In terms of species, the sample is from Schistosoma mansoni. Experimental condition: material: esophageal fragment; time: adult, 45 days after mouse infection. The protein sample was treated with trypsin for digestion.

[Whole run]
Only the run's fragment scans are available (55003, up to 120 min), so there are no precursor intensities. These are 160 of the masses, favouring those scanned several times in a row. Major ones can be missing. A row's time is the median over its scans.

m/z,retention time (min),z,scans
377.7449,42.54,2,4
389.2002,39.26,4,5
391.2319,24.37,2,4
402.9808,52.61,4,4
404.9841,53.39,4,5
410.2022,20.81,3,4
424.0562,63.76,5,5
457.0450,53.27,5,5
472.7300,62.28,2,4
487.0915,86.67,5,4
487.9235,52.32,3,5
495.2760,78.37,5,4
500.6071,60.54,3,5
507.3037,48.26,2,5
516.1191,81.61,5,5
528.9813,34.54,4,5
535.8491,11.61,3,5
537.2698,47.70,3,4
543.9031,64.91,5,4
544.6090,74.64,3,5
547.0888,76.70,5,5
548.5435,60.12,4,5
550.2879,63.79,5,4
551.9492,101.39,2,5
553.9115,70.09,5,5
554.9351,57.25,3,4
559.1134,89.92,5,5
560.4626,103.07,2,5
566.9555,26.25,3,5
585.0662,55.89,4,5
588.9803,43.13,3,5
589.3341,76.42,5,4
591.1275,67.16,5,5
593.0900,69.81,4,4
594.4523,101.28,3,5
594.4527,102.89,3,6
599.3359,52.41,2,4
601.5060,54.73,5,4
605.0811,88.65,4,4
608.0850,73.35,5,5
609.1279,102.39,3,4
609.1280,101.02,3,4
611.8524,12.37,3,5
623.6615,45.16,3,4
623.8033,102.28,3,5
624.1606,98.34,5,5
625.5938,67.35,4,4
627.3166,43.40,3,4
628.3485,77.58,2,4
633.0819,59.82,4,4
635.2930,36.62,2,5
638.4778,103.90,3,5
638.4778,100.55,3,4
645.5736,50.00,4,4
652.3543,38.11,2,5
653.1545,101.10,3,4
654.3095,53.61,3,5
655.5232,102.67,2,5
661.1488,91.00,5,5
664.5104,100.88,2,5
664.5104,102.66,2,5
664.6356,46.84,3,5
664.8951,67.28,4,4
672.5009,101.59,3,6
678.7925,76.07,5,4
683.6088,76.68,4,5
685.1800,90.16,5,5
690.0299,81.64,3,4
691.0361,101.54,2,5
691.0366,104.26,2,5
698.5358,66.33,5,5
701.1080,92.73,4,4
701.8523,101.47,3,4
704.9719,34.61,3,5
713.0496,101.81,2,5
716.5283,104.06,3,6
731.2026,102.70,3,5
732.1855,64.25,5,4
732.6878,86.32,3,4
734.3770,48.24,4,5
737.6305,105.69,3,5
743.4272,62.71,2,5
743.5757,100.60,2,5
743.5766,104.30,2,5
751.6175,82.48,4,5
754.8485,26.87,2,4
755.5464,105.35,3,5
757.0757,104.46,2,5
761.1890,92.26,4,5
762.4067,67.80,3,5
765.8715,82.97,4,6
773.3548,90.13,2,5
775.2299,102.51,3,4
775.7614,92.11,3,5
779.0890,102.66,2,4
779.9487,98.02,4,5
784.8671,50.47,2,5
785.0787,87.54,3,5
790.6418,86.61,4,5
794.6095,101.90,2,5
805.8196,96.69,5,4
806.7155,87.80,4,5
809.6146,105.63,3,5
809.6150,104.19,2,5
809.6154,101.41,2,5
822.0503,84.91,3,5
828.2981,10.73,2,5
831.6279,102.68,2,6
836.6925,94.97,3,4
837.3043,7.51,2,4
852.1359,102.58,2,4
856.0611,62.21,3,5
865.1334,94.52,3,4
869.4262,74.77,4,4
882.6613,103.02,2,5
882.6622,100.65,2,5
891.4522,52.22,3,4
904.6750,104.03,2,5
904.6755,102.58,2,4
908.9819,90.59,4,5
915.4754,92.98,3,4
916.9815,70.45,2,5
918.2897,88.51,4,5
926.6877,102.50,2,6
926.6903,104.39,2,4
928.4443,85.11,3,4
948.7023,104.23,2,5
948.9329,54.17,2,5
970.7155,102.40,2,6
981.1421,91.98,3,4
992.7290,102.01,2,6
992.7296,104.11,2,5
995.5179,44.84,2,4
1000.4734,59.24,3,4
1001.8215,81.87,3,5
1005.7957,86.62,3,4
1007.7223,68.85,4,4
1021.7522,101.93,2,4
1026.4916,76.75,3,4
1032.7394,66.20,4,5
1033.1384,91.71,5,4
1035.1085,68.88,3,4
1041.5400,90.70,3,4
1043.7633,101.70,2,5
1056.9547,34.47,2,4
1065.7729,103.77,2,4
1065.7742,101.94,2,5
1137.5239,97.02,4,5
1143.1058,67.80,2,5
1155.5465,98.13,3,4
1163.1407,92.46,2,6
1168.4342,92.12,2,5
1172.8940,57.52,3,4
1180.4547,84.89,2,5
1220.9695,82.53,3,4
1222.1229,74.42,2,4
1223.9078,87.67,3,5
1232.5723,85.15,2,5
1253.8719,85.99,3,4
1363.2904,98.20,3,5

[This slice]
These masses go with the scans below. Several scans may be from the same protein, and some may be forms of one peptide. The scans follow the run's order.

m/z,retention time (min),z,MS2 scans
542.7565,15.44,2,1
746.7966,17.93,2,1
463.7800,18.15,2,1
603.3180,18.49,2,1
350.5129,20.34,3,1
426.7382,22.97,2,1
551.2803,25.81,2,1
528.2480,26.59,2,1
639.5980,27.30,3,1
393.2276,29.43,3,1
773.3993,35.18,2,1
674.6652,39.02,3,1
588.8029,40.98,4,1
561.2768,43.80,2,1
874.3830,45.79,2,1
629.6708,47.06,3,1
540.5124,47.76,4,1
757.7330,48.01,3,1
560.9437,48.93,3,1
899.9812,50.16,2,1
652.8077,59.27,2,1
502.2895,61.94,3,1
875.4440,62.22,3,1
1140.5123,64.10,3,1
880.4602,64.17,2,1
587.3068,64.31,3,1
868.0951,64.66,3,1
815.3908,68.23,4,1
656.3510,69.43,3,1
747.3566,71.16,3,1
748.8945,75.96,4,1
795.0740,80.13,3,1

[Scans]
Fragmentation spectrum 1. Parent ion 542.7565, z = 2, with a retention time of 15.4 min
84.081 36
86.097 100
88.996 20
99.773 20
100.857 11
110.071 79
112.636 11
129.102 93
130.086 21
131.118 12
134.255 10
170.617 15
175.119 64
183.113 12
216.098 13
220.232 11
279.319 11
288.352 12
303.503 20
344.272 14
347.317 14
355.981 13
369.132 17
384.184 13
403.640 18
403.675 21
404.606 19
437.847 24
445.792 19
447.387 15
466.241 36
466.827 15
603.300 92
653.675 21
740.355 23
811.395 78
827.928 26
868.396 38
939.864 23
Matched peaks:
- 175.119: y1
- 466.241: y3
- 603.300: y4
- 740.355: y5
- 811.395: y6
- 369.132: C(cam)AH internal
- 86.097: imm(L/I)
- 110.071: imm(H)
Top candidate: IC(cam)AHHYQR, 98%
Protein: ANK_REP_REGION domain-containing protein (A0A5K4F8D2)

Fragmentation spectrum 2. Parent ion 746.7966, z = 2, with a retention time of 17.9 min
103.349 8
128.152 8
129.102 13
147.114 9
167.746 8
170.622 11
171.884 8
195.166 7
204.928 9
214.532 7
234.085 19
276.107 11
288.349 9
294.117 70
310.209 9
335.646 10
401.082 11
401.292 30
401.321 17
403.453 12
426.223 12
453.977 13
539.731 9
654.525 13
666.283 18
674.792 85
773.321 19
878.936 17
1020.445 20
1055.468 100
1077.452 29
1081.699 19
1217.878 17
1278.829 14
Matched peaks: nothing assigned
Top candidate: no peptide assigned

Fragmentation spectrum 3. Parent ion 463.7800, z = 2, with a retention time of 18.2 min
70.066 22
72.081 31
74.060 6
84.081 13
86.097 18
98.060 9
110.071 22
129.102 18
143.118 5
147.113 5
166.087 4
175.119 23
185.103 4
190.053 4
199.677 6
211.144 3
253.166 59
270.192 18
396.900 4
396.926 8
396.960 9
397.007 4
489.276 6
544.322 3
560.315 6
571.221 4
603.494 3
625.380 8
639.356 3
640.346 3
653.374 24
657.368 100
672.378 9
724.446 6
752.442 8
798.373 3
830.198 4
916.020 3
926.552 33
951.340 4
Matched peaks:
- 175.119: y1
- 489.276: y5
- 560.315: y6
- 657.368: y7
- 270.192: b2
- 653.374: b7
- 752.442: b8
- 639.356: y7-H2O
- 640.346: y7-NH3
- 253.166: b2-NH3
- 625.380: a7
- 724.446: a8
- 926.552: prec
- 70.066: imm(P)
- 72.081: imm(V)
- 86.097: imm(L/I)
Top candidate: LRPAGSAVR, 99%
Protein: very-long-chain enoyl-CoA reductase (G4LY75)

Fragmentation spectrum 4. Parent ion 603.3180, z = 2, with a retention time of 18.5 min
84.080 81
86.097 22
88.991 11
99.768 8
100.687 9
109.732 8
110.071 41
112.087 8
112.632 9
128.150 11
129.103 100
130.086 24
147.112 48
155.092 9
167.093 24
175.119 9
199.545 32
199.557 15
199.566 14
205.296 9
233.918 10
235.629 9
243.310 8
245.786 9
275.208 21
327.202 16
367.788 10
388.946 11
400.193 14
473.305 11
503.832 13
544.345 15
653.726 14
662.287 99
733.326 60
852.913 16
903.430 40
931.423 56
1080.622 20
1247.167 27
Matched peaks:
- 147.112: y1
- 275.208: y2
- 473.305: y4
- 544.345: y5
- 400.193: b4
- 662.287: b6
- 733.326: b7
- 931.423: b9
- 129.103: y1-H2O
- 130.086: y1-NH3
- 903.430: a9
- 327.202: PTK internal
- 84.080: imm(K-NH3)
- 112.087: imm(R-NH3)
Top candidate: RGADFDAPTKK, 99%
Protein: ANK_REP_REGION domain-containing protein (A0A5K4F8D2)

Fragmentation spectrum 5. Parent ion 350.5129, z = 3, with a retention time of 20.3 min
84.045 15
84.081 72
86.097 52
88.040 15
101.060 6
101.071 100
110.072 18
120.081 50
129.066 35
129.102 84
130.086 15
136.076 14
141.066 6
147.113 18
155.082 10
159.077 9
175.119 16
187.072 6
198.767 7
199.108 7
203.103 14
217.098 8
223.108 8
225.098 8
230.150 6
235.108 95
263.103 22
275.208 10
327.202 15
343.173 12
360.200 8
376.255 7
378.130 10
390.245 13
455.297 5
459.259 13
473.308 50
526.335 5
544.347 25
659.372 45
Compared with scan 4, this peptide measures about 156.10 Da lighter. Recurring here: scan 4's y1, y2, y4 and y5.
Matched peaks:
- 147.113: y1
- 275.208: y2
- 376.255: y3
- 473.308: y4
- 544.347: y5
- 659.372: y6
- 129.066: b2
- 129.102: y1-H2O
- 130.086: y1-NH3
- 455.297: y4-H2O
- 526.335: y5-H2O
- 101.071: a2
- 327.202: PTK internal
- 378.130: DFD internal
- 84.081: imm(K-NH3)
- 88.040: imm(D)
- 120.081: imm(F)
Top candidate: GADFDAPTKK, 99%
Protein: ANK_REP_REGION domain-containing protein (A0A5K4F8D2)

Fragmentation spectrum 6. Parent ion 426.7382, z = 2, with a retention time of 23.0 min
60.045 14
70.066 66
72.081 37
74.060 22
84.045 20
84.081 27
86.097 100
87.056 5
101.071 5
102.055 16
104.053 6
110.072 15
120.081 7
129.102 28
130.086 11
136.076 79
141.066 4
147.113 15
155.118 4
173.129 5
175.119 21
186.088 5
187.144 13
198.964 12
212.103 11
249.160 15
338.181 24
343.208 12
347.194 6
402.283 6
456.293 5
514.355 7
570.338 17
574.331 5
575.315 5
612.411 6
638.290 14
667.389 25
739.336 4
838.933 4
Matched peaks:
- 175.119: y1
- 343.208: y3
- 456.293: y4
- 570.338: y5
- 667.389: y6
- 186.088: b2
- 70.066: imm(P)
- 86.097: imm(L/I)
- 87.056: imm(N)
Top candidate: ANPNLPAR, 99%
Protein: ANK_REP_REGION domain-containing protein (A0A5K4F8D2)

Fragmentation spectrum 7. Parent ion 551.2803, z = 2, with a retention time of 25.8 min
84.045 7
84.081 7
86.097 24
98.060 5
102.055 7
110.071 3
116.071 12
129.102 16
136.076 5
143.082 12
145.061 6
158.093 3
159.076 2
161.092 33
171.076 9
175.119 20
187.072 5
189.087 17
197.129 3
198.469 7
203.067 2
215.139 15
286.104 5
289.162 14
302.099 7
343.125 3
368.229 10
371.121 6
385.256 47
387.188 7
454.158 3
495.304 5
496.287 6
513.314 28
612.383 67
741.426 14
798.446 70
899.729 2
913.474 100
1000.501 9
Matched peaks: nothing assigned
Top candidate: unknown

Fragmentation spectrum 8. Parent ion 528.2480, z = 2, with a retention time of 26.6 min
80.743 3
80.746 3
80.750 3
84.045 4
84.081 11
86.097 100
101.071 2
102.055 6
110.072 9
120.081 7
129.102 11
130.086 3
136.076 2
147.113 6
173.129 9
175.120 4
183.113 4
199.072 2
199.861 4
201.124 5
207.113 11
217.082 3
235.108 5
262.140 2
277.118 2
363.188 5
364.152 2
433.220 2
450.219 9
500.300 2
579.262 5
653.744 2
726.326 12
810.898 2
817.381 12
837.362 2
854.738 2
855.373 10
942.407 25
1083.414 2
Matched peaks:
- 147.113: y1
- 262.140: y2
- 363.188: y3
- 450.219: y4
- 579.262: y5
- 726.326: y6
- 855.373: y7
- 942.407: y8
- 201.124: b2
- 129.102: y1-H2O
- 130.086: y1-NH3
- 837.362: y7-H2O
- 183.113: b2-H2O
- 173.129: a2
- 199.072: SE-H2O internal
- 217.082: SE internal
- 277.118: EF internal
- 364.152: SEF internal
- 84.045: imm(E-H2O)
- 84.081: imm(K-NH3)
- 86.097: imm(L/I)
- 102.055: imm(E)
- 120.081: imm(F)
Top candidate: ISEFESTDK, 99%
Protein: very-long-chain enoyl-CoA reductase (G4LY75)

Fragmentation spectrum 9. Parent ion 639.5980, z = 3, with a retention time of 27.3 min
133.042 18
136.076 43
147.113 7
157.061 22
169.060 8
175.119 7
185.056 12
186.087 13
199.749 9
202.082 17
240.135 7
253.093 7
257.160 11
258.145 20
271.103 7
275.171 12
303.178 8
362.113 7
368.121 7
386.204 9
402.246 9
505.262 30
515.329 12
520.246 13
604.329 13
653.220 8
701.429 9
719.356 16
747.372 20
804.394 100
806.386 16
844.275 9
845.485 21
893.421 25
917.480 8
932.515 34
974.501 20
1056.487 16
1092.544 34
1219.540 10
Matched peaks:
- 147.113: y1
- 275.171: y2
- 505.262: y4
- 604.329: y5
- 719.356: y6
- 806.386: y7
- 893.421: y8
- 1056.487: y9
- 1219.540: y10
- 202.082: b2
- 257.160: y2-H2O
- 258.145: y2-NH3
- 386.204: y3-H2O
- 185.056: b2-NH3
- 844.275: b7-NH3
- 368.121: DDH internal
- 136.076: imm(Y)
Top candidate: SNEDDHYYSSDVTEQK, 99%
Protein: ANK_REP_REGION domain-containing protein (A0A5K4F8D2)

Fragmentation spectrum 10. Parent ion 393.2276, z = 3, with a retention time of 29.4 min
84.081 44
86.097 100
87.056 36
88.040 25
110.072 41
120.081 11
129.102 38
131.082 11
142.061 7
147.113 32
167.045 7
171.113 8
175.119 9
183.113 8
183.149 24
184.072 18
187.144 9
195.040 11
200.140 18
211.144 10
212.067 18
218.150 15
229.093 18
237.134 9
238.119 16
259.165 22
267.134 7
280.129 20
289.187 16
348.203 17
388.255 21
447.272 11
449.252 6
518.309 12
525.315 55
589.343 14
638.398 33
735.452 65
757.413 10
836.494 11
Matched peaks:
- 147.113: y1
- 218.150: y2
- 289.187: y3
- 388.255: y4
- 525.315: y5
- 638.398: y6
- 735.452: y7
- 836.494: y8
- 229.093: b2
- 129.102: y1-H2O
- 200.140: y2-H2O
- 212.067: b2-NH3
- 87.056: a1
- 171.113: VA internal
- 183.149: PL-CO internal
- 211.144: PL internal
- 237.134: HV internal
- 348.203: PLH internal
- 447.272: PLHV internal
- 449.252: TPLH internal
- 518.309: PLHVA internal
- 589.343: PLHVAA internal
- 84.081: imm(K-NH3)
- 86.097: imm(L/I)
- 110.072: imm(H)
Top candidate: NNITPLHVAAK, 99%
Protein: ANK_REP_REGION domain-containing protein (A0A5K4F8D2)

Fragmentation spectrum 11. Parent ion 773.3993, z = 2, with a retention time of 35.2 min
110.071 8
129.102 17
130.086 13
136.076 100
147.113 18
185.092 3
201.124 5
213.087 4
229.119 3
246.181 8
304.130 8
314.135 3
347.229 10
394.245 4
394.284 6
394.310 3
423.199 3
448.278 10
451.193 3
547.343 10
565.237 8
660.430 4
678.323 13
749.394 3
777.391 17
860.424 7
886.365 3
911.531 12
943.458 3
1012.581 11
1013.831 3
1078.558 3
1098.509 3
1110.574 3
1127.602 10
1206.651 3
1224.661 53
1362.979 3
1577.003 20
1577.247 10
Matched peaks:
- 147.113: y1
- 246.181: y2
- 347.229: y3
- 448.278: y4
- 547.343: y5
- 660.430: y6
- 911.531: y8
- 1012.581: y9
- 1127.602: y10
- 1224.661: y11
- 886.365: b8
- 1098.509: b10
- 129.102: y1-H2O
- 130.086: y1-NH3
- 1110.574: y10-NH3
- 1206.651: y11-H2O
- 304.130: b3-H2O
- 185.092: PD-CO internal
- 201.124: VT internal
- 213.087: PD internal
- 314.135: PDT internal
- 451.193: PDTH internal
- 565.237: PDTHN internal
- 678.323: PDTHNI internal
- 110.071: imm(H)
- 136.076: imm(Y)
Top candidate: ASYPDTHNIVTTVK, 99%
Protein: Pyruvate dehydrogenase E1 component subunit beta (A0A3Q0KBK2)

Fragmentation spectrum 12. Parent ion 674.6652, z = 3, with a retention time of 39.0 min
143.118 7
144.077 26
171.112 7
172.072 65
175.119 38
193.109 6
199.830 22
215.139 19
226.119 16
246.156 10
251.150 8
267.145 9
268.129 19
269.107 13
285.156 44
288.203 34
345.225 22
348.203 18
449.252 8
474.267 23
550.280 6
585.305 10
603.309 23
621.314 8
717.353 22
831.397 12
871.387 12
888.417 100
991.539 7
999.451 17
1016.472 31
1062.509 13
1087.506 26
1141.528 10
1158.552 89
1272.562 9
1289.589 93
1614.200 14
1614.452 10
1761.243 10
Matched peaks:
- 175.119: y1
- 246.156: y2
- 345.225: y3
- 474.267: y4
- 603.309: y5
- 717.353: y6
- 831.397: y7
- 888.417: y8
- 1016.472: y9
- 1087.506: y10
- 1158.552: y11
- 1289.589: y12
- 172.072: b2
- 285.156: b3
- 585.305: y5-H2O
- 871.387: y8-NH3
- 999.451: y9-NH3
- 1141.528: y11-NH3
- 1272.562: y12-NH3
- 267.145: b3-H2O
- 268.129: b3-NH3
- 144.077: a2
- 143.118: GL-CO internal
- 171.112: GL internal
- 215.139: LT internal
- 251.150: LH internal
- 269.107: HM internal
- 348.203: PLH internal
- 449.252: TPLH internal
- 550.280: PLHMA internal
- 621.314: PLHMAA internal
Top candidate: NGLTPLHMAAQGNNEEVAR, 99%
Protein: ANK_REP_REGION domain-containing protein (A0A5K4F8D2)

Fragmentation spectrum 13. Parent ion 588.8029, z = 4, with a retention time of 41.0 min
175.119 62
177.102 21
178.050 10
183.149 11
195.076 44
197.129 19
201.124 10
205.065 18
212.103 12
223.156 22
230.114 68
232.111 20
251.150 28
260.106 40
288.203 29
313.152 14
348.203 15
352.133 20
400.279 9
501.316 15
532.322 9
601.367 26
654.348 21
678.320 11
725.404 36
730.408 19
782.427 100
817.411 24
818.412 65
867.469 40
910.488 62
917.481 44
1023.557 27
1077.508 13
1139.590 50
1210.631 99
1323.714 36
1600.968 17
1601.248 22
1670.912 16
Matched peaks:
- 175.119: y1
- 501.316: y4
- 725.404: y6
- 782.427: y7
- 910.488: y8
- 1139.590: y10
- 1210.631: y11
- 1323.714: y12
- 1670.912: y15
- 230.114: b2
- 212.103: b2-H2O
- 313.152: b3-CH4SO
- 205.065: M(ox)G internal
- 223.156: LH-CO internal
- 251.150: LH internal
- 348.203: PLH internal
- 352.133: M(ox)GF internal
- 532.322: PLHLA internal
Top candidate: TQM(ox)GFTPLHLATQQGHSQVVR, 99%
Protein: ANK_REP_REGION domain-containing protein (A0A5K4F8D2)

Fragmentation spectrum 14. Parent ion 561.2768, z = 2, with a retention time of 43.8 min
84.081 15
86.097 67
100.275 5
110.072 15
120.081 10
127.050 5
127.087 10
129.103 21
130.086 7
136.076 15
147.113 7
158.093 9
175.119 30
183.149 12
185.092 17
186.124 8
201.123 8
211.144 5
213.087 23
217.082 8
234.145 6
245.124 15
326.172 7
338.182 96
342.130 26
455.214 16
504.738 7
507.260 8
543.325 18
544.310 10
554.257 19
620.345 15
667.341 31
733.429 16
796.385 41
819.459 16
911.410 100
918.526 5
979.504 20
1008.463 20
Matched peaks:
- 175.119: y1
- 338.182: y2
- 554.257: y4
- 667.341: y5
- 796.385: y6
- 911.410: y7
- 1008.463: y8
- 504.738: y8^2
- 211.144: b2
- 326.172: b3
- 455.214: b4
- 158.093: y1-NH3
- 183.149: a2
- 185.092: PD-CO internal
- 213.087: PD internal
- 217.082: TD internal
- 342.130: PDE internal
- 86.097: imm(L/I)
- 136.076: imm(Y)
Top candidate: LPDELTDYR, 99%
Protein: ANK_REP_REGION domain-containing protein (A0A5K4F8D2)

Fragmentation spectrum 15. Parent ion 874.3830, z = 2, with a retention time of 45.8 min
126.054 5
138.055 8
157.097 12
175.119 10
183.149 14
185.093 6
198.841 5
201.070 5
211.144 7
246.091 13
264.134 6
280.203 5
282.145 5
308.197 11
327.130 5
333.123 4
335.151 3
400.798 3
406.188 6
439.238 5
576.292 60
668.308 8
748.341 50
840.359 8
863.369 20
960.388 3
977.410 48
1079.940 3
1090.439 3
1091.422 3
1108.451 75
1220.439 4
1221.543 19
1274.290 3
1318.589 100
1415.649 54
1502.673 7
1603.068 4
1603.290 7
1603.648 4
Matched peaks:
- 175.119: y1
- 335.151: y2
- 406.188: y3
- 576.292: y5
- 748.341: y7
- 863.369: y8
- 977.410: y9
- 1108.451: y10
- 1221.543: y11
- 1318.589: y12
- 1415.649: y13
- 1502.673: y14
- 246.091: b2
- 333.123: b3
- 960.388: y9-NH3
- 1090.439: y10-H2O
- 1091.422: y10-NH3
- 157.097: SP-CO internal
- 183.149: PI-CO internal
- 185.093: SP internal
- 211.144: PI internal
- 264.134: SPP-H2O internal
- 282.145: SPP internal
- 308.197: PPI internal
- 439.238: PPIM internal
- 668.308: PPIMND internal
Top candidate: MNSPPIMNDGDGLAC(cam)R, 99%
Protein: ANK_REP_REGION domain-containing protein (A0A5K4F8D2)

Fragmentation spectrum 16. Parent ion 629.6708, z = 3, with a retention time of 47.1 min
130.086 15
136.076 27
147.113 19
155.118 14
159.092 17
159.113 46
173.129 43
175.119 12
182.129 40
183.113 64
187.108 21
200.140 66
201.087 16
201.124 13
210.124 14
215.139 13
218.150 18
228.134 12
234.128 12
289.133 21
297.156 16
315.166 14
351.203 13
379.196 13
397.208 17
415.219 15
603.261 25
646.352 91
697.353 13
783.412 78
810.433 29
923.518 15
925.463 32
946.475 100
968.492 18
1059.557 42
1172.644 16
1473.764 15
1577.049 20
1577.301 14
Matched peaks:
- 147.113: y1
- 218.150: y2
- 646.352: y7
- 783.412: y8
- 946.475: y9
- 1059.557: y10
- 1172.644: y11
- 1473.764: y14
- 228.134: b2
- 315.166: b3
- 130.086: y1-NH3
- 201.124: y2-NH3
- 210.124: b2-H2O
- 297.156: b3-H2O
- 397.208: b4-NH3
- 697.353: b7-H2O
- 810.433: b8-H2O
- 923.518: b9-H2O
- 200.140: a2
- 159.113: VS-CO internal
- 187.108: VS internal
- 201.087: AE internal
- 215.139: TL internal
- 415.219: AETL internal
- 136.076: imm(Y)
Top candidate: QVSVAETLIYHGASVNAK, 99%
Protein: ANK_REP_REGION domain-containing protein (A0A5K4F8D2)

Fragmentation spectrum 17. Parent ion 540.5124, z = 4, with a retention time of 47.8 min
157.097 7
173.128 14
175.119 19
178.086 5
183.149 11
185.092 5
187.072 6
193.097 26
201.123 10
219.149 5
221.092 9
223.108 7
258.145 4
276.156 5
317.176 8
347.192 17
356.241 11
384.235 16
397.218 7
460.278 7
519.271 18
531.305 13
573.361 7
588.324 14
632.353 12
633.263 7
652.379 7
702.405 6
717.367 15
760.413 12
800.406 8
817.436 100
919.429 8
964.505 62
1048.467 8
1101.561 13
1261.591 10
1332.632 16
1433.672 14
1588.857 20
Matched peaks:
- 175.119: y1
- 519.271: y4
- 632.353: y5
- 760.413: y6
- 817.436: y7
- 964.505: y8
- 1101.561: y9
- 1261.591: y10
- 1332.632: y11
- 1433.672: y12
- 800.406: y7-NH3
- 157.097: SP-CO internal
- 185.092: SP internal
- 193.097: GY-CO internal
- 221.092: GY internal
Top candidate: AGYSPLHTAC(cam)HFGQINMVR, 99%
Protein: ANK_REP_REGION domain-containing protein (A0A5K4F8D2)
Likely interfering peptide: RNIFGESDELIAEK/3 at m/z 540.95, with y2 276.156, y3 347.192, b3 384.235, y4 460.278, b4 531.305, y5 573.361, b5 588.324, y6 702.405, b6 717.367, b8 919.429, b9 1048.467

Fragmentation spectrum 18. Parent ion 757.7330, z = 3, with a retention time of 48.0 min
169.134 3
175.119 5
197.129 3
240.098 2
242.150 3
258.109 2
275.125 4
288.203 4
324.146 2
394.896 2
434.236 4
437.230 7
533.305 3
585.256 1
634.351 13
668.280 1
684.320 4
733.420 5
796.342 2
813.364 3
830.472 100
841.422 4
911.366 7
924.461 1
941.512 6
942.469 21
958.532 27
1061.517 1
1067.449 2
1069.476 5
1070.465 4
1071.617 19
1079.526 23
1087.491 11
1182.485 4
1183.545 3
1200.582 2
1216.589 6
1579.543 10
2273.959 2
Matched peaks:
- 175.119: y1
- 434.236: y4
- 533.305: y5
- 634.351: y6
- 733.420: y7
- 830.472: y8
- 958.532: y9
- 1071.617: y10
- 1087.491: b9
- 1200.582: b10
- 941.512: y9-NH3
- 585.256: b5-NH3
- 684.320: b6-NH3
- 813.364: b7-NH3
- 1069.476: b9-H2O
- 1070.465: b9-NH3
- 1183.545: b10-NH3
- 169.134: PV-CO internal
- 197.129: PV internal
- 240.098: EQ-H2O internal
- 242.150: IQ internal
- 258.109: EQ internal
Top candidate: QSEKEVEQEIIQPVTVTTGR, 85% / none of these, 15%
Protein: ANK_REP_REGION domain-containing protein (A0A5K4F8D2)

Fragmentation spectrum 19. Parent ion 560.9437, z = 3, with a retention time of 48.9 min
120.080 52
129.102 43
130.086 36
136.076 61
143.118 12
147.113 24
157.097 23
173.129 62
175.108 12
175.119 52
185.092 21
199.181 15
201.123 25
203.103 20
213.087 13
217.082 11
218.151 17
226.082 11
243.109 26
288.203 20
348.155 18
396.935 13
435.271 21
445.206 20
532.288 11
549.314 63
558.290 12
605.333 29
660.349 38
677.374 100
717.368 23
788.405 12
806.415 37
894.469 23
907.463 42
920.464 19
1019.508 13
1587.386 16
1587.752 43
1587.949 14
Matched peaks:
- 175.119: y1
- 288.203: y2
- 435.271: y3
- 549.314: y4
- 677.374: y5
- 806.415: y6
- 907.463: y7
- 203.103: b2
- 445.206: b4
- 558.290: b5
- 532.288: y4-NH3
- 660.349: y5-NH3
- 788.405: y6-H2O
- 185.092: b2-H2O
- 175.108: a2
- 173.129: LS-CO internal
- 201.123: LS internal
- 217.082: SE internal
- 243.109: NQ internal
- 120.080: imm(F)
Top candidate: TTNQLSETEQNFLR, 99%
Protein: ANK_REP_REGION domain-containing protein (A0A5K4F8D2)

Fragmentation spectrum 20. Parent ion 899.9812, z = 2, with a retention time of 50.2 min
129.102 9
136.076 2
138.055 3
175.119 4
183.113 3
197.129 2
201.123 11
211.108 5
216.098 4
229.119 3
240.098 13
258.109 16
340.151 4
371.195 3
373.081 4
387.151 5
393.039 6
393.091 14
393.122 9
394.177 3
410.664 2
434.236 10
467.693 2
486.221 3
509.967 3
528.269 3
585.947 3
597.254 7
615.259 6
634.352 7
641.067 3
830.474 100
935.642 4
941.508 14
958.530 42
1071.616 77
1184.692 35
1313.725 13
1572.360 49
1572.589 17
Against scan 18, the neutral mass is about 472.23 Da lighter. Shared peaks include that scan's y1, y4, y6, y8, y9 and y10. Shifted by that mass: scan 18's b9 to 615.259 (b5 here).
Matched peaks:
- 175.119: y1
- 434.236: y4
- 634.352: y6
- 830.474: y8
- 958.530: y9
- 1071.616: y10
- 1184.692: y11
- 1313.725: y12
- 229.119: b2
- 486.221: b4
- 615.259: b5
- 941.508: y9-NH3
- 211.108: b2-H2O
- 340.151: b3-H2O
- 597.254: b5-H2O
- 201.123: a2
- 197.129: PV internal
- 240.098: EQ-H2O internal
- 258.109: EQ internal
- 371.195: QEI internal
- 387.151: EQE internal
Top candidate: EVEQEIIQPVTVTTGR, 99%
Protein: ANK_REP_REGION domain-containing protein (A0A5K4F8D2)

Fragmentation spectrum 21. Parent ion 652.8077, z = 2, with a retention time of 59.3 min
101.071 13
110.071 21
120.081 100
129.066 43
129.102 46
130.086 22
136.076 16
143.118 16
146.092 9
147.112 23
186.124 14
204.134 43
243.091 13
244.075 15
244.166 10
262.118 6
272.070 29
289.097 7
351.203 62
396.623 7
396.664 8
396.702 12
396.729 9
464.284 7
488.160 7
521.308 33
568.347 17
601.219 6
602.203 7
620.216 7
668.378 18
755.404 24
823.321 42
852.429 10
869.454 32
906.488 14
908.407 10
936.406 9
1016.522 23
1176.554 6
Matched peaks:
- 147.112: y1
- 204.134: y2
- 351.203: y3
- 464.284: y4
- 521.308: y5
- 668.378: y6
- 755.404: y7
- 869.454: y8
- 1016.522: y9
- 1176.554: y10
- 289.097: b2
- 129.102: y1-H2O
- 130.086: y1-NH3
- 186.124: y2-H2O
- 852.429: y8-NH3
- 272.070: b2-NH3
- 620.216: b5-NH3
- 823.321: b7-H2O
- 936.406: b8-H2O
- 101.071: a1
- 262.118: FN internal
- 120.081: imm(F)
Top candidate: QC(cam)FNSFGLFGK, 99%
Protein: MICOS complex subunit MIC13 (A0AA82N7Y4)

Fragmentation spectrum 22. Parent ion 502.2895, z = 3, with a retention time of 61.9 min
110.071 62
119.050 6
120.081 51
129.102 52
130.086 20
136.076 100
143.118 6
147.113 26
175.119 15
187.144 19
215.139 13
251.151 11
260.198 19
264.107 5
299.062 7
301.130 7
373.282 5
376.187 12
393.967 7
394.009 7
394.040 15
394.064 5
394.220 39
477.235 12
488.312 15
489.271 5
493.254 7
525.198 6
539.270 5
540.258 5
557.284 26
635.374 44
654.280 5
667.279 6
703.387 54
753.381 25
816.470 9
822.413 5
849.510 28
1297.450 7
Matched peaks:
- 147.113: y1
- 260.198: y2
- 373.282: y3
- 187.144: y3^2
- 488.312: y4
- 635.374: y5
- 849.510: y7
- 394.220: b3
- 557.284: b4
- 129.102: y1-H2O
- 130.086: y1-NH3
- 120.081: b2-H2O^2
- 539.270: b4-H2O
- 540.258: b4-NH3
- 215.139: TI internal
- 301.130: HY internal
- 376.187: IFD internal
- 477.235: TIFD internal
- 489.271: IFDI internal
- 110.071: imm(H)
- 136.076: imm(Y)
Top candidate: KQHYVTIFDILK, 99%
Protein: ANK_REP_REGION domain-containing protein (A0A5K4F8D2)

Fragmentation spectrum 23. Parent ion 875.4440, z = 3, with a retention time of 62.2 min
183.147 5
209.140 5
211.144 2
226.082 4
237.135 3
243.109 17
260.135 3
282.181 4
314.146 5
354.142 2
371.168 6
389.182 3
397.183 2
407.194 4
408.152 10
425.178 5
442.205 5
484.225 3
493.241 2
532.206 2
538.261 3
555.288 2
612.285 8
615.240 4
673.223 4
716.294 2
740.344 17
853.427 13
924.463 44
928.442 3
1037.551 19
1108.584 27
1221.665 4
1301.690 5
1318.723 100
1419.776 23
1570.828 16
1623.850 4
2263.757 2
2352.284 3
Matched peaks:
- 484.225: y4
- 612.285: y5
- 740.344: y6
- 853.427: y7
- 924.463: y8
- 1037.551: y9
- 1108.584: y10
- 1221.665: y11
- 1318.723: y12
- 1419.776: y13
- 1623.850: y15
- 243.109: b3
- 371.168: b4
- 442.205: b5
- 555.288: b6
- 1301.690: y12-NH3
- 226.082: b3-NH3
- 354.142: b4-NH3
- 425.178: b5-NH3
- 538.261: b6-NH3
- 211.144: PL internal
- 282.181: PLA internal
- 314.146: ANQ internal
Top candidate: GANQALTTEDGFTPLAIALQQGHDR, 99%
Protein: ANK_REP_REGION domain-containing protein (A0A5K4F8D2)

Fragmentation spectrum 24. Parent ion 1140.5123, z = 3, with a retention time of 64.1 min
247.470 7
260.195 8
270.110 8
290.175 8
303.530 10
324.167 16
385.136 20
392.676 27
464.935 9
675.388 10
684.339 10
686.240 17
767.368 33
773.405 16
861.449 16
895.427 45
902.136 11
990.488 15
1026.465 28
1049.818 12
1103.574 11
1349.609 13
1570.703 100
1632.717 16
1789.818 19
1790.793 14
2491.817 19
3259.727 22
Matched peaks:
- 260.195: y2
- 675.388: y6
- 861.449: y8
- 990.488: y9
- 1103.574: y10
- 324.167: b3
- 767.368: b7
- 895.427: b8
- 1026.465: b9
- 270.110: PDG internal
- 385.136: PDGD internal
- 686.240: PDGDWD internal
Top candidate: SVHNTEVQMFGESGQPDGDWDLEADNMAVIK, 90%
Protein: ANK_REP_REGION domain-containing protein (A0A5K4F8D2)

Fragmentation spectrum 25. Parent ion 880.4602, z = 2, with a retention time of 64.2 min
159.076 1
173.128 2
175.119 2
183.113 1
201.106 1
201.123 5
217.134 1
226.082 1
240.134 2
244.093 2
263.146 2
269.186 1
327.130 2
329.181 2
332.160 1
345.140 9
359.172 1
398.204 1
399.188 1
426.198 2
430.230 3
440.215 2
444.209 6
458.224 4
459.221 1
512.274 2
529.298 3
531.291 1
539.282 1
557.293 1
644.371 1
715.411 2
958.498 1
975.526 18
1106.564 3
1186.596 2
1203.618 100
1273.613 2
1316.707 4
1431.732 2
Matched peaks:
- 175.119: y1
- 531.291: y4
- 644.371: y5
- 715.411: y6
- 975.526: y8
- 1106.564: y9
- 1203.618: y10
- 1316.707: y11
- 1431.732: y12
- 201.123: b2
- 329.181: b4
- 444.209: b5
- 557.293: b6
- 958.498: y8-NH3
- 1186.596: y10-NH3
- 183.113: b2-H2O
- 240.134: b3-H2O
- 426.198: b5-H2O
- 539.282: b6-H2O
- 173.128: a2
- 529.298: a6
- 159.076: TG internal
- 244.093: GAD internal
- 332.160: PYA internal
- 345.140: TGAD internal
Top candidate: VTGADIPMPYALNLER, 99%
Protein: Pyruvate dehydrogenase E1 component subunit beta (A0A3Q0KBK2)

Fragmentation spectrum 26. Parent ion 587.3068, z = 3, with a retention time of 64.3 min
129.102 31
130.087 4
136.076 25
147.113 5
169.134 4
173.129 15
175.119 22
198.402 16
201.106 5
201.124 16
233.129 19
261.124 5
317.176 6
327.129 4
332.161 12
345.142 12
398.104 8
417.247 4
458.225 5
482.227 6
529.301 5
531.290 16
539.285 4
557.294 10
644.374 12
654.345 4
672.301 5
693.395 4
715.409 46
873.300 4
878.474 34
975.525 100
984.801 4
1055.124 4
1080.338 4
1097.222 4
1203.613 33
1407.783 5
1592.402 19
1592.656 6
The same neutral mass as scan 25, at another charge and at about the same time. Recurring here: scan 25's b2, b6, y1, y4, y5, y6, y8 and y10.
Matched peaks:
- 175.119: y1
- 417.247: y3
- 531.290: y4
- 644.374: y5
- 715.409: y6
- 878.474: y7
- 975.525: y8
- 1203.613: y10
- 201.124: b2
- 557.294: b6
- 654.345: b7
- 539.285: b6-H2O
- 173.129: a2
- 529.301: a6
- 233.129: PY-CO internal
- 261.124: PY internal
- 332.161: PYA internal
- 345.142: TGAD internal
- 136.076: imm(Y)
Top candidate: VTGADIPMPYALNLER, 99%
Protein: Pyruvate dehydrogenase E1 component subunit beta (A0A3Q0KBK2)

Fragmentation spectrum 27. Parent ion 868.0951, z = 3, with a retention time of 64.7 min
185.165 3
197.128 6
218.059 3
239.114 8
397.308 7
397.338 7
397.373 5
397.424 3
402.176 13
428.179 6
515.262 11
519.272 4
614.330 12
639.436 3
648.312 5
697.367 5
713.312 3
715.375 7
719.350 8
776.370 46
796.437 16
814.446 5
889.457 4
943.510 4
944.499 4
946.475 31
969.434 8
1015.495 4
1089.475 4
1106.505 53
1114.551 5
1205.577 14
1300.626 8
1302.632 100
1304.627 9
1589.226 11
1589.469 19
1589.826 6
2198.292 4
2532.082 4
Matched peaks:
- 519.272: y4
- 648.312: y5
- 719.350: y6
- 776.370: y7
- 889.457: y8
- 946.475: y9
- 1106.505: y10
- 1205.577: y11
- 1302.632: y12
- 239.114: b2
- 402.176: b3
- 515.262: b4
- 614.330: b5
- 715.375: b6
- 814.446: b7
- 1114.551: b10
- 1300.626: b11
- 1089.475: y10-NH3
- 697.367: b6-H2O
- 796.437: b7-H2O
- 197.128: PV internal
- 218.059: C(cam)G internal
Top candidate: THYLVTVENGWPVC(cam)GIGAEIC(cam)AR, 90%
Protein: Pyruvate dehydrogenase E1 component subunit beta (A0A3Q0KBK2)

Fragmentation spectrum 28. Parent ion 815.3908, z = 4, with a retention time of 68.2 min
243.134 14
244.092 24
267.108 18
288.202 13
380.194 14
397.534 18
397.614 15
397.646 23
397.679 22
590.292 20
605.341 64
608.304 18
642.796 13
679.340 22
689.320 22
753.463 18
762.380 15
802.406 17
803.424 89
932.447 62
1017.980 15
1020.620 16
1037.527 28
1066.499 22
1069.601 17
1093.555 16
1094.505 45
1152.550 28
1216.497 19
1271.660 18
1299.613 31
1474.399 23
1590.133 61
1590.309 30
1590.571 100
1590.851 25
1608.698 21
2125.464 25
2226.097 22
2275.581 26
Matched peaks:
- 288.202: y2
- 803.424: y7
- 1037.527: y9
- 1152.550: y10
- 1299.613: y11
- 689.320: y18^3
- 267.108: b2
- 380.194: b3
- 608.304: b5
- 679.340: b6
- 1094.505: b10
- 590.292: b5-H2O
- 762.380: b7-H2O
Top candidate: EHLLDATDQAVQDTLDGHFDYAGSLEELR, 90%
Protein: ANK_REP_REGION domain-containing protein (A0A5K4F8D2)

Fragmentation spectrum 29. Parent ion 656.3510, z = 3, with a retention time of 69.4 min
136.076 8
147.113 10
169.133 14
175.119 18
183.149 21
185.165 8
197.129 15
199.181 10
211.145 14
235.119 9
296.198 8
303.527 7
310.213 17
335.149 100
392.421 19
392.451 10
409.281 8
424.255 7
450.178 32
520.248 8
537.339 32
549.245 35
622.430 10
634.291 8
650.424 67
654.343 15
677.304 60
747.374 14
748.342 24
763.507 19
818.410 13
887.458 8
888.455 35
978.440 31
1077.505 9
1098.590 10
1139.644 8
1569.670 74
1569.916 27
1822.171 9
Matched peaks:
- 175.119: y1
- 335.149: y2
- 450.178: y3
- 549.245: y4
- 677.304: y5
- 748.342: y6
- 211.145: b2
- 310.213: b3
- 409.281: b4
- 537.339: b5
- 650.424: b6
- 763.507: b7
- 183.149: a2
- 622.430: a6
- 169.133: PV-CO internal
- 197.129: PV internal
- 296.198: PVV internal
- 424.255: PVVQ internal
Top candidate: LPVVQLLLDNNAQVDC(cam)R, 99%
Protein: ANK_REP_REGION domain-containing protein (A0A5K4F8D2)
Likely interfering peptide: GSC(cam)TISGLIVC(cam)ALNGSSNR/3 at m/z 655.99, with y5 520.248, y6 634.291, y7 747.374, y8 818.410, y9 978.440, y10 1077.505

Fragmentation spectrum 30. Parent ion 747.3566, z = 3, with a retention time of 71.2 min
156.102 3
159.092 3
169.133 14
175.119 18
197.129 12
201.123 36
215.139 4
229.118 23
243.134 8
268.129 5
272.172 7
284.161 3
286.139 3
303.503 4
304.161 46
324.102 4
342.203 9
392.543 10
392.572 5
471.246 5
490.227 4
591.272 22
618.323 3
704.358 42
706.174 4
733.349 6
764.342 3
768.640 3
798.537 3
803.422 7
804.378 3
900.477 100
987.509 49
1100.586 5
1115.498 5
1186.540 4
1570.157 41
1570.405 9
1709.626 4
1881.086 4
Matched peaks:
- 175.119: y1
- 304.161: y2
- 490.227: y4
- 591.272: y5
- 704.358: y6
- 803.422: y7
- 900.477: y8
- 987.509: y9
- 1100.586: y10
- 229.118: b2
- 342.203: b3
- 471.246: b4
- 201.123: a2
- 169.133: PV-CO internal
- 197.129: PV internal
- 215.139: IT internal
- 243.134: LE internal
- 284.161: SPV internal
- 324.102: YC(cam) internal
Top candidate: DILEYC(cam)MTNISPVITADER, 99%
Protein: ANK_REP_REGION domain-containing protein (A0A5K4F8D2)

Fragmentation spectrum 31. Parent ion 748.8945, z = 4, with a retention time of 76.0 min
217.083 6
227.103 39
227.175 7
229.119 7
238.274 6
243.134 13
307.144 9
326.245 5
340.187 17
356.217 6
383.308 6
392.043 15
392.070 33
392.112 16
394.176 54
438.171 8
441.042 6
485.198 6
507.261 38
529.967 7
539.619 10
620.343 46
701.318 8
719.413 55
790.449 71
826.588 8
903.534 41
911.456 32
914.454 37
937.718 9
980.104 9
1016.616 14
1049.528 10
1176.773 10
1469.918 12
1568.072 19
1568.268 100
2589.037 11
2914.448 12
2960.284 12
Matched peaks:
- 307.144: y2
- 394.176: y3
- 507.261: y4
- 620.343: y5
- 719.413: y6
- 790.449: y7
- 903.534: y8
- 1016.616: y9
- 701.318: b6
- 911.456: b8
- 227.103: PE internal
- 227.175: LI internal
- 243.134: EL internal
- 326.245: VLL internal
- 340.187: PEL internal
- 356.217: ELI internal
Top candidate: ARDEQTPLHVAC(cam)LTGTPELIAVLLSC(cam)K, 90%
Protein: ANK_REP_REGION domain-containing protein (A0A5K4F8D2)

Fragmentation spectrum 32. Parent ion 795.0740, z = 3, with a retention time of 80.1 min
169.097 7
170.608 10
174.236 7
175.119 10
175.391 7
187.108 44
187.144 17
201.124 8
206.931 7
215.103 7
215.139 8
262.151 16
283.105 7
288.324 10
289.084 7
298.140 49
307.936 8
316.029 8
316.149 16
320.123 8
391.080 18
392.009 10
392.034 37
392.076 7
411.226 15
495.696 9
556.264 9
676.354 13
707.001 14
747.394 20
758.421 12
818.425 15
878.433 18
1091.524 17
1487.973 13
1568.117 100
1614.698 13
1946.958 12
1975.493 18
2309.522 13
Matched peaks:
- 676.354: y6
- 747.394: y7
- 818.425: y8
- 1091.524: y10
- 215.103: b2
- 316.149: b3
- 298.140: b3-H2O
- 411.226: b4-H2O
- 187.108: a2
Top candidate: DVTLVSYSLGVGTC(cam)LAAAEELSK, 90%
Protein: Pyruvate dehydrogenase E1 component subunit beta (A0A3Q0KBK2)

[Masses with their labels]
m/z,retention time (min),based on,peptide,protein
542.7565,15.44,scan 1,IC(cam)AHHYQR,ANK_REP_REGION domain-containing protein (A0A5K4F8D2)
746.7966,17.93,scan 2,unlabelled,-
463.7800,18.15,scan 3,LRPAGSAVR,very-long-chain enoyl-CoA reductase (G4LY75)
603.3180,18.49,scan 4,RGADFDAPTKK,ANK_REP_REGION domain-containing protein (A0A5K4F8D2)
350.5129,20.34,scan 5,GADFDAPTKK,ANK_REP_REGION domain-containing protein (A0A5K4F8D2)
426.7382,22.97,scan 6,ANPNLPAR,ANK_REP_REGION domain-containing protein (A0A5K4F8D2)
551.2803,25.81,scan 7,unlabelled,-
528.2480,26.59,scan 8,ISEFESTDK,very-long-chain enoyl-CoA reductase (G4LY75)
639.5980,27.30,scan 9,SNEDDHYYSSDVTEQK,ANK_REP_REGION domain-containing protein (A0A5K4F8D2)
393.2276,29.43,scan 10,NNITPLHVAAK,ANK_REP_REGION domain-containing protein (A0A5K4F8D2)
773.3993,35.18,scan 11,ASYPDTHNIVTTVK,Pyruvate dehydrogenase E1 component subunit beta (A0A3Q0KBK2)
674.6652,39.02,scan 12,NGLTPLHMAAQGNNEEVAR,ANK_REP_REGION domain-containing protein (A0A5K4F8D2)
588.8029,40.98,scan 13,TQM(ox)GFTPLHLATQQGHSQVVR,ANK_REP_REGION domain-containing protein (A0A5K4F8D2)
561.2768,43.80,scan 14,LPDELTDYR,ANK_REP_REGION domain-containing protein (A0A5K4F8D2)
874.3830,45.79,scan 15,MNSPPIMNDGDGLAC(cam)R,ANK_REP_REGION domain-containing protein (A0A5K4F8D2)
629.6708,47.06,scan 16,QVSVAETLIYHGASVNAK,ANK_REP_REGION domain-containing protein (A0A5K4F8D2)
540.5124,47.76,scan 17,AGYSPLHTAC(cam)HFGQINMVR,ANK_REP_REGION domain-containing protein (A0A5K4F8D2)
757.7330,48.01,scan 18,QSEKEVEQEIIQPVTVTTGR,ANK_REP_REGION domain-containing protein (A0A5K4F8D2)
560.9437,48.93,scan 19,TTNQLSETEQNFLR,ANK_REP_REGION domain-containing protein (A0A5K4F8D2)
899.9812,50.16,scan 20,EVEQEIIQPVTVTTGR,ANK_REP_REGION domain-containing protein (A0A5K4F8D2)
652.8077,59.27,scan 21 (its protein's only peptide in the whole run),QC(cam)FNSFGLFGK,MICOS complex subunit MIC13 (A0AA82N7Y4) (rests on one peptide)
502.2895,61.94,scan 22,KQHYVTIFDILK,ANK_REP_REGION domain-containing protein (A0A5K4F8D2)
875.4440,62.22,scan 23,GANQALTTEDGFTPLAIALQQGHDR,ANK_REP_REGION domain-containing protein (A0A5K4F8D2)
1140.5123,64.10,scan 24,SVHNTEVQMFGESGQPDGDWDLEADNMAVIK,ANK_REP_REGION domain-containing protein (A0A5K4F8D2)
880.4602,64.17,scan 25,VTGADIPMPYALNLER,Pyruvate dehydrogenase E1 component subunit beta (A0A3Q0KBK2)
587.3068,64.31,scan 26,VTGADIPMPYALNLER,Pyruvate dehydrogenase E1 component subunit beta (A0A3Q0KBK2)
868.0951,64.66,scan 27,THYLVTVENGWPVC(cam)GIGAEIC(cam)AR,Pyruvate dehydrogenase E1 component subunit beta (A0A3Q0KBK2)
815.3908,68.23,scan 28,EHLLDATDQAVQDTLDGHFDYAGSLEELR,ANK_REP_REGION domain-containing protein (A0A5K4F8D2)
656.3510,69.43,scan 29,LPVVQLLLDNNAQVDC(cam)R,ANK_REP_REGION domain-containing protein (A0A5K4F8D2)
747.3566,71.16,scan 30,DILEYC(cam)MTNISPVITADER,ANK_REP_REGION domain-containing protein (A0A5K4F8D2)
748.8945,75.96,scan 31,ARDEQTPLHVAC(cam)LTGTPELIAVLLSC(cam)K,ANK_REP_REGION domain-containing protein (A0A5K4F8D2)
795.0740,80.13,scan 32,DVTLVSYSLGVGTC(cam)LAAAEELSK,Pyruvate dehydrogenase E1 component subunit beta (A0A3Q0KBK2)

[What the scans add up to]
- Scans 1, 4, 5, 6, 9, 10, 12, 13, 14, 15, 16, 17, 18, 19, 20, 22, 23, 24, 28, 29, 30 and 31: 22 peptides of ANK_REP_REGION domain-containing protein (A0A5K4F8D2). These scans cover residues 10-23, 72-82, 139-163, 244-254, 310-328, 455-507, 589-605, 711-729, 744-764, 789-800, 860-875, 947-977, 1030-1045, 1090-1118, 1444-1452, 1580-1598, 1675-1694 and 1920-1927 of its 2032 residues.
- Scans 3 and 8: 2 peptides of very-long-chain enoyl-CoA reductase (G4LY75). These scans cover residues 62-70 and 219-227 of its 310 residues.
- Scans 11, 25, 26, 27 and 32: 4 peptides of Pyruvate dehydrogenase E1 component subunit beta (A0A3Q0KBK2). These scans cover residues 237-259, 287-309 and 326-355 of its 361 residues.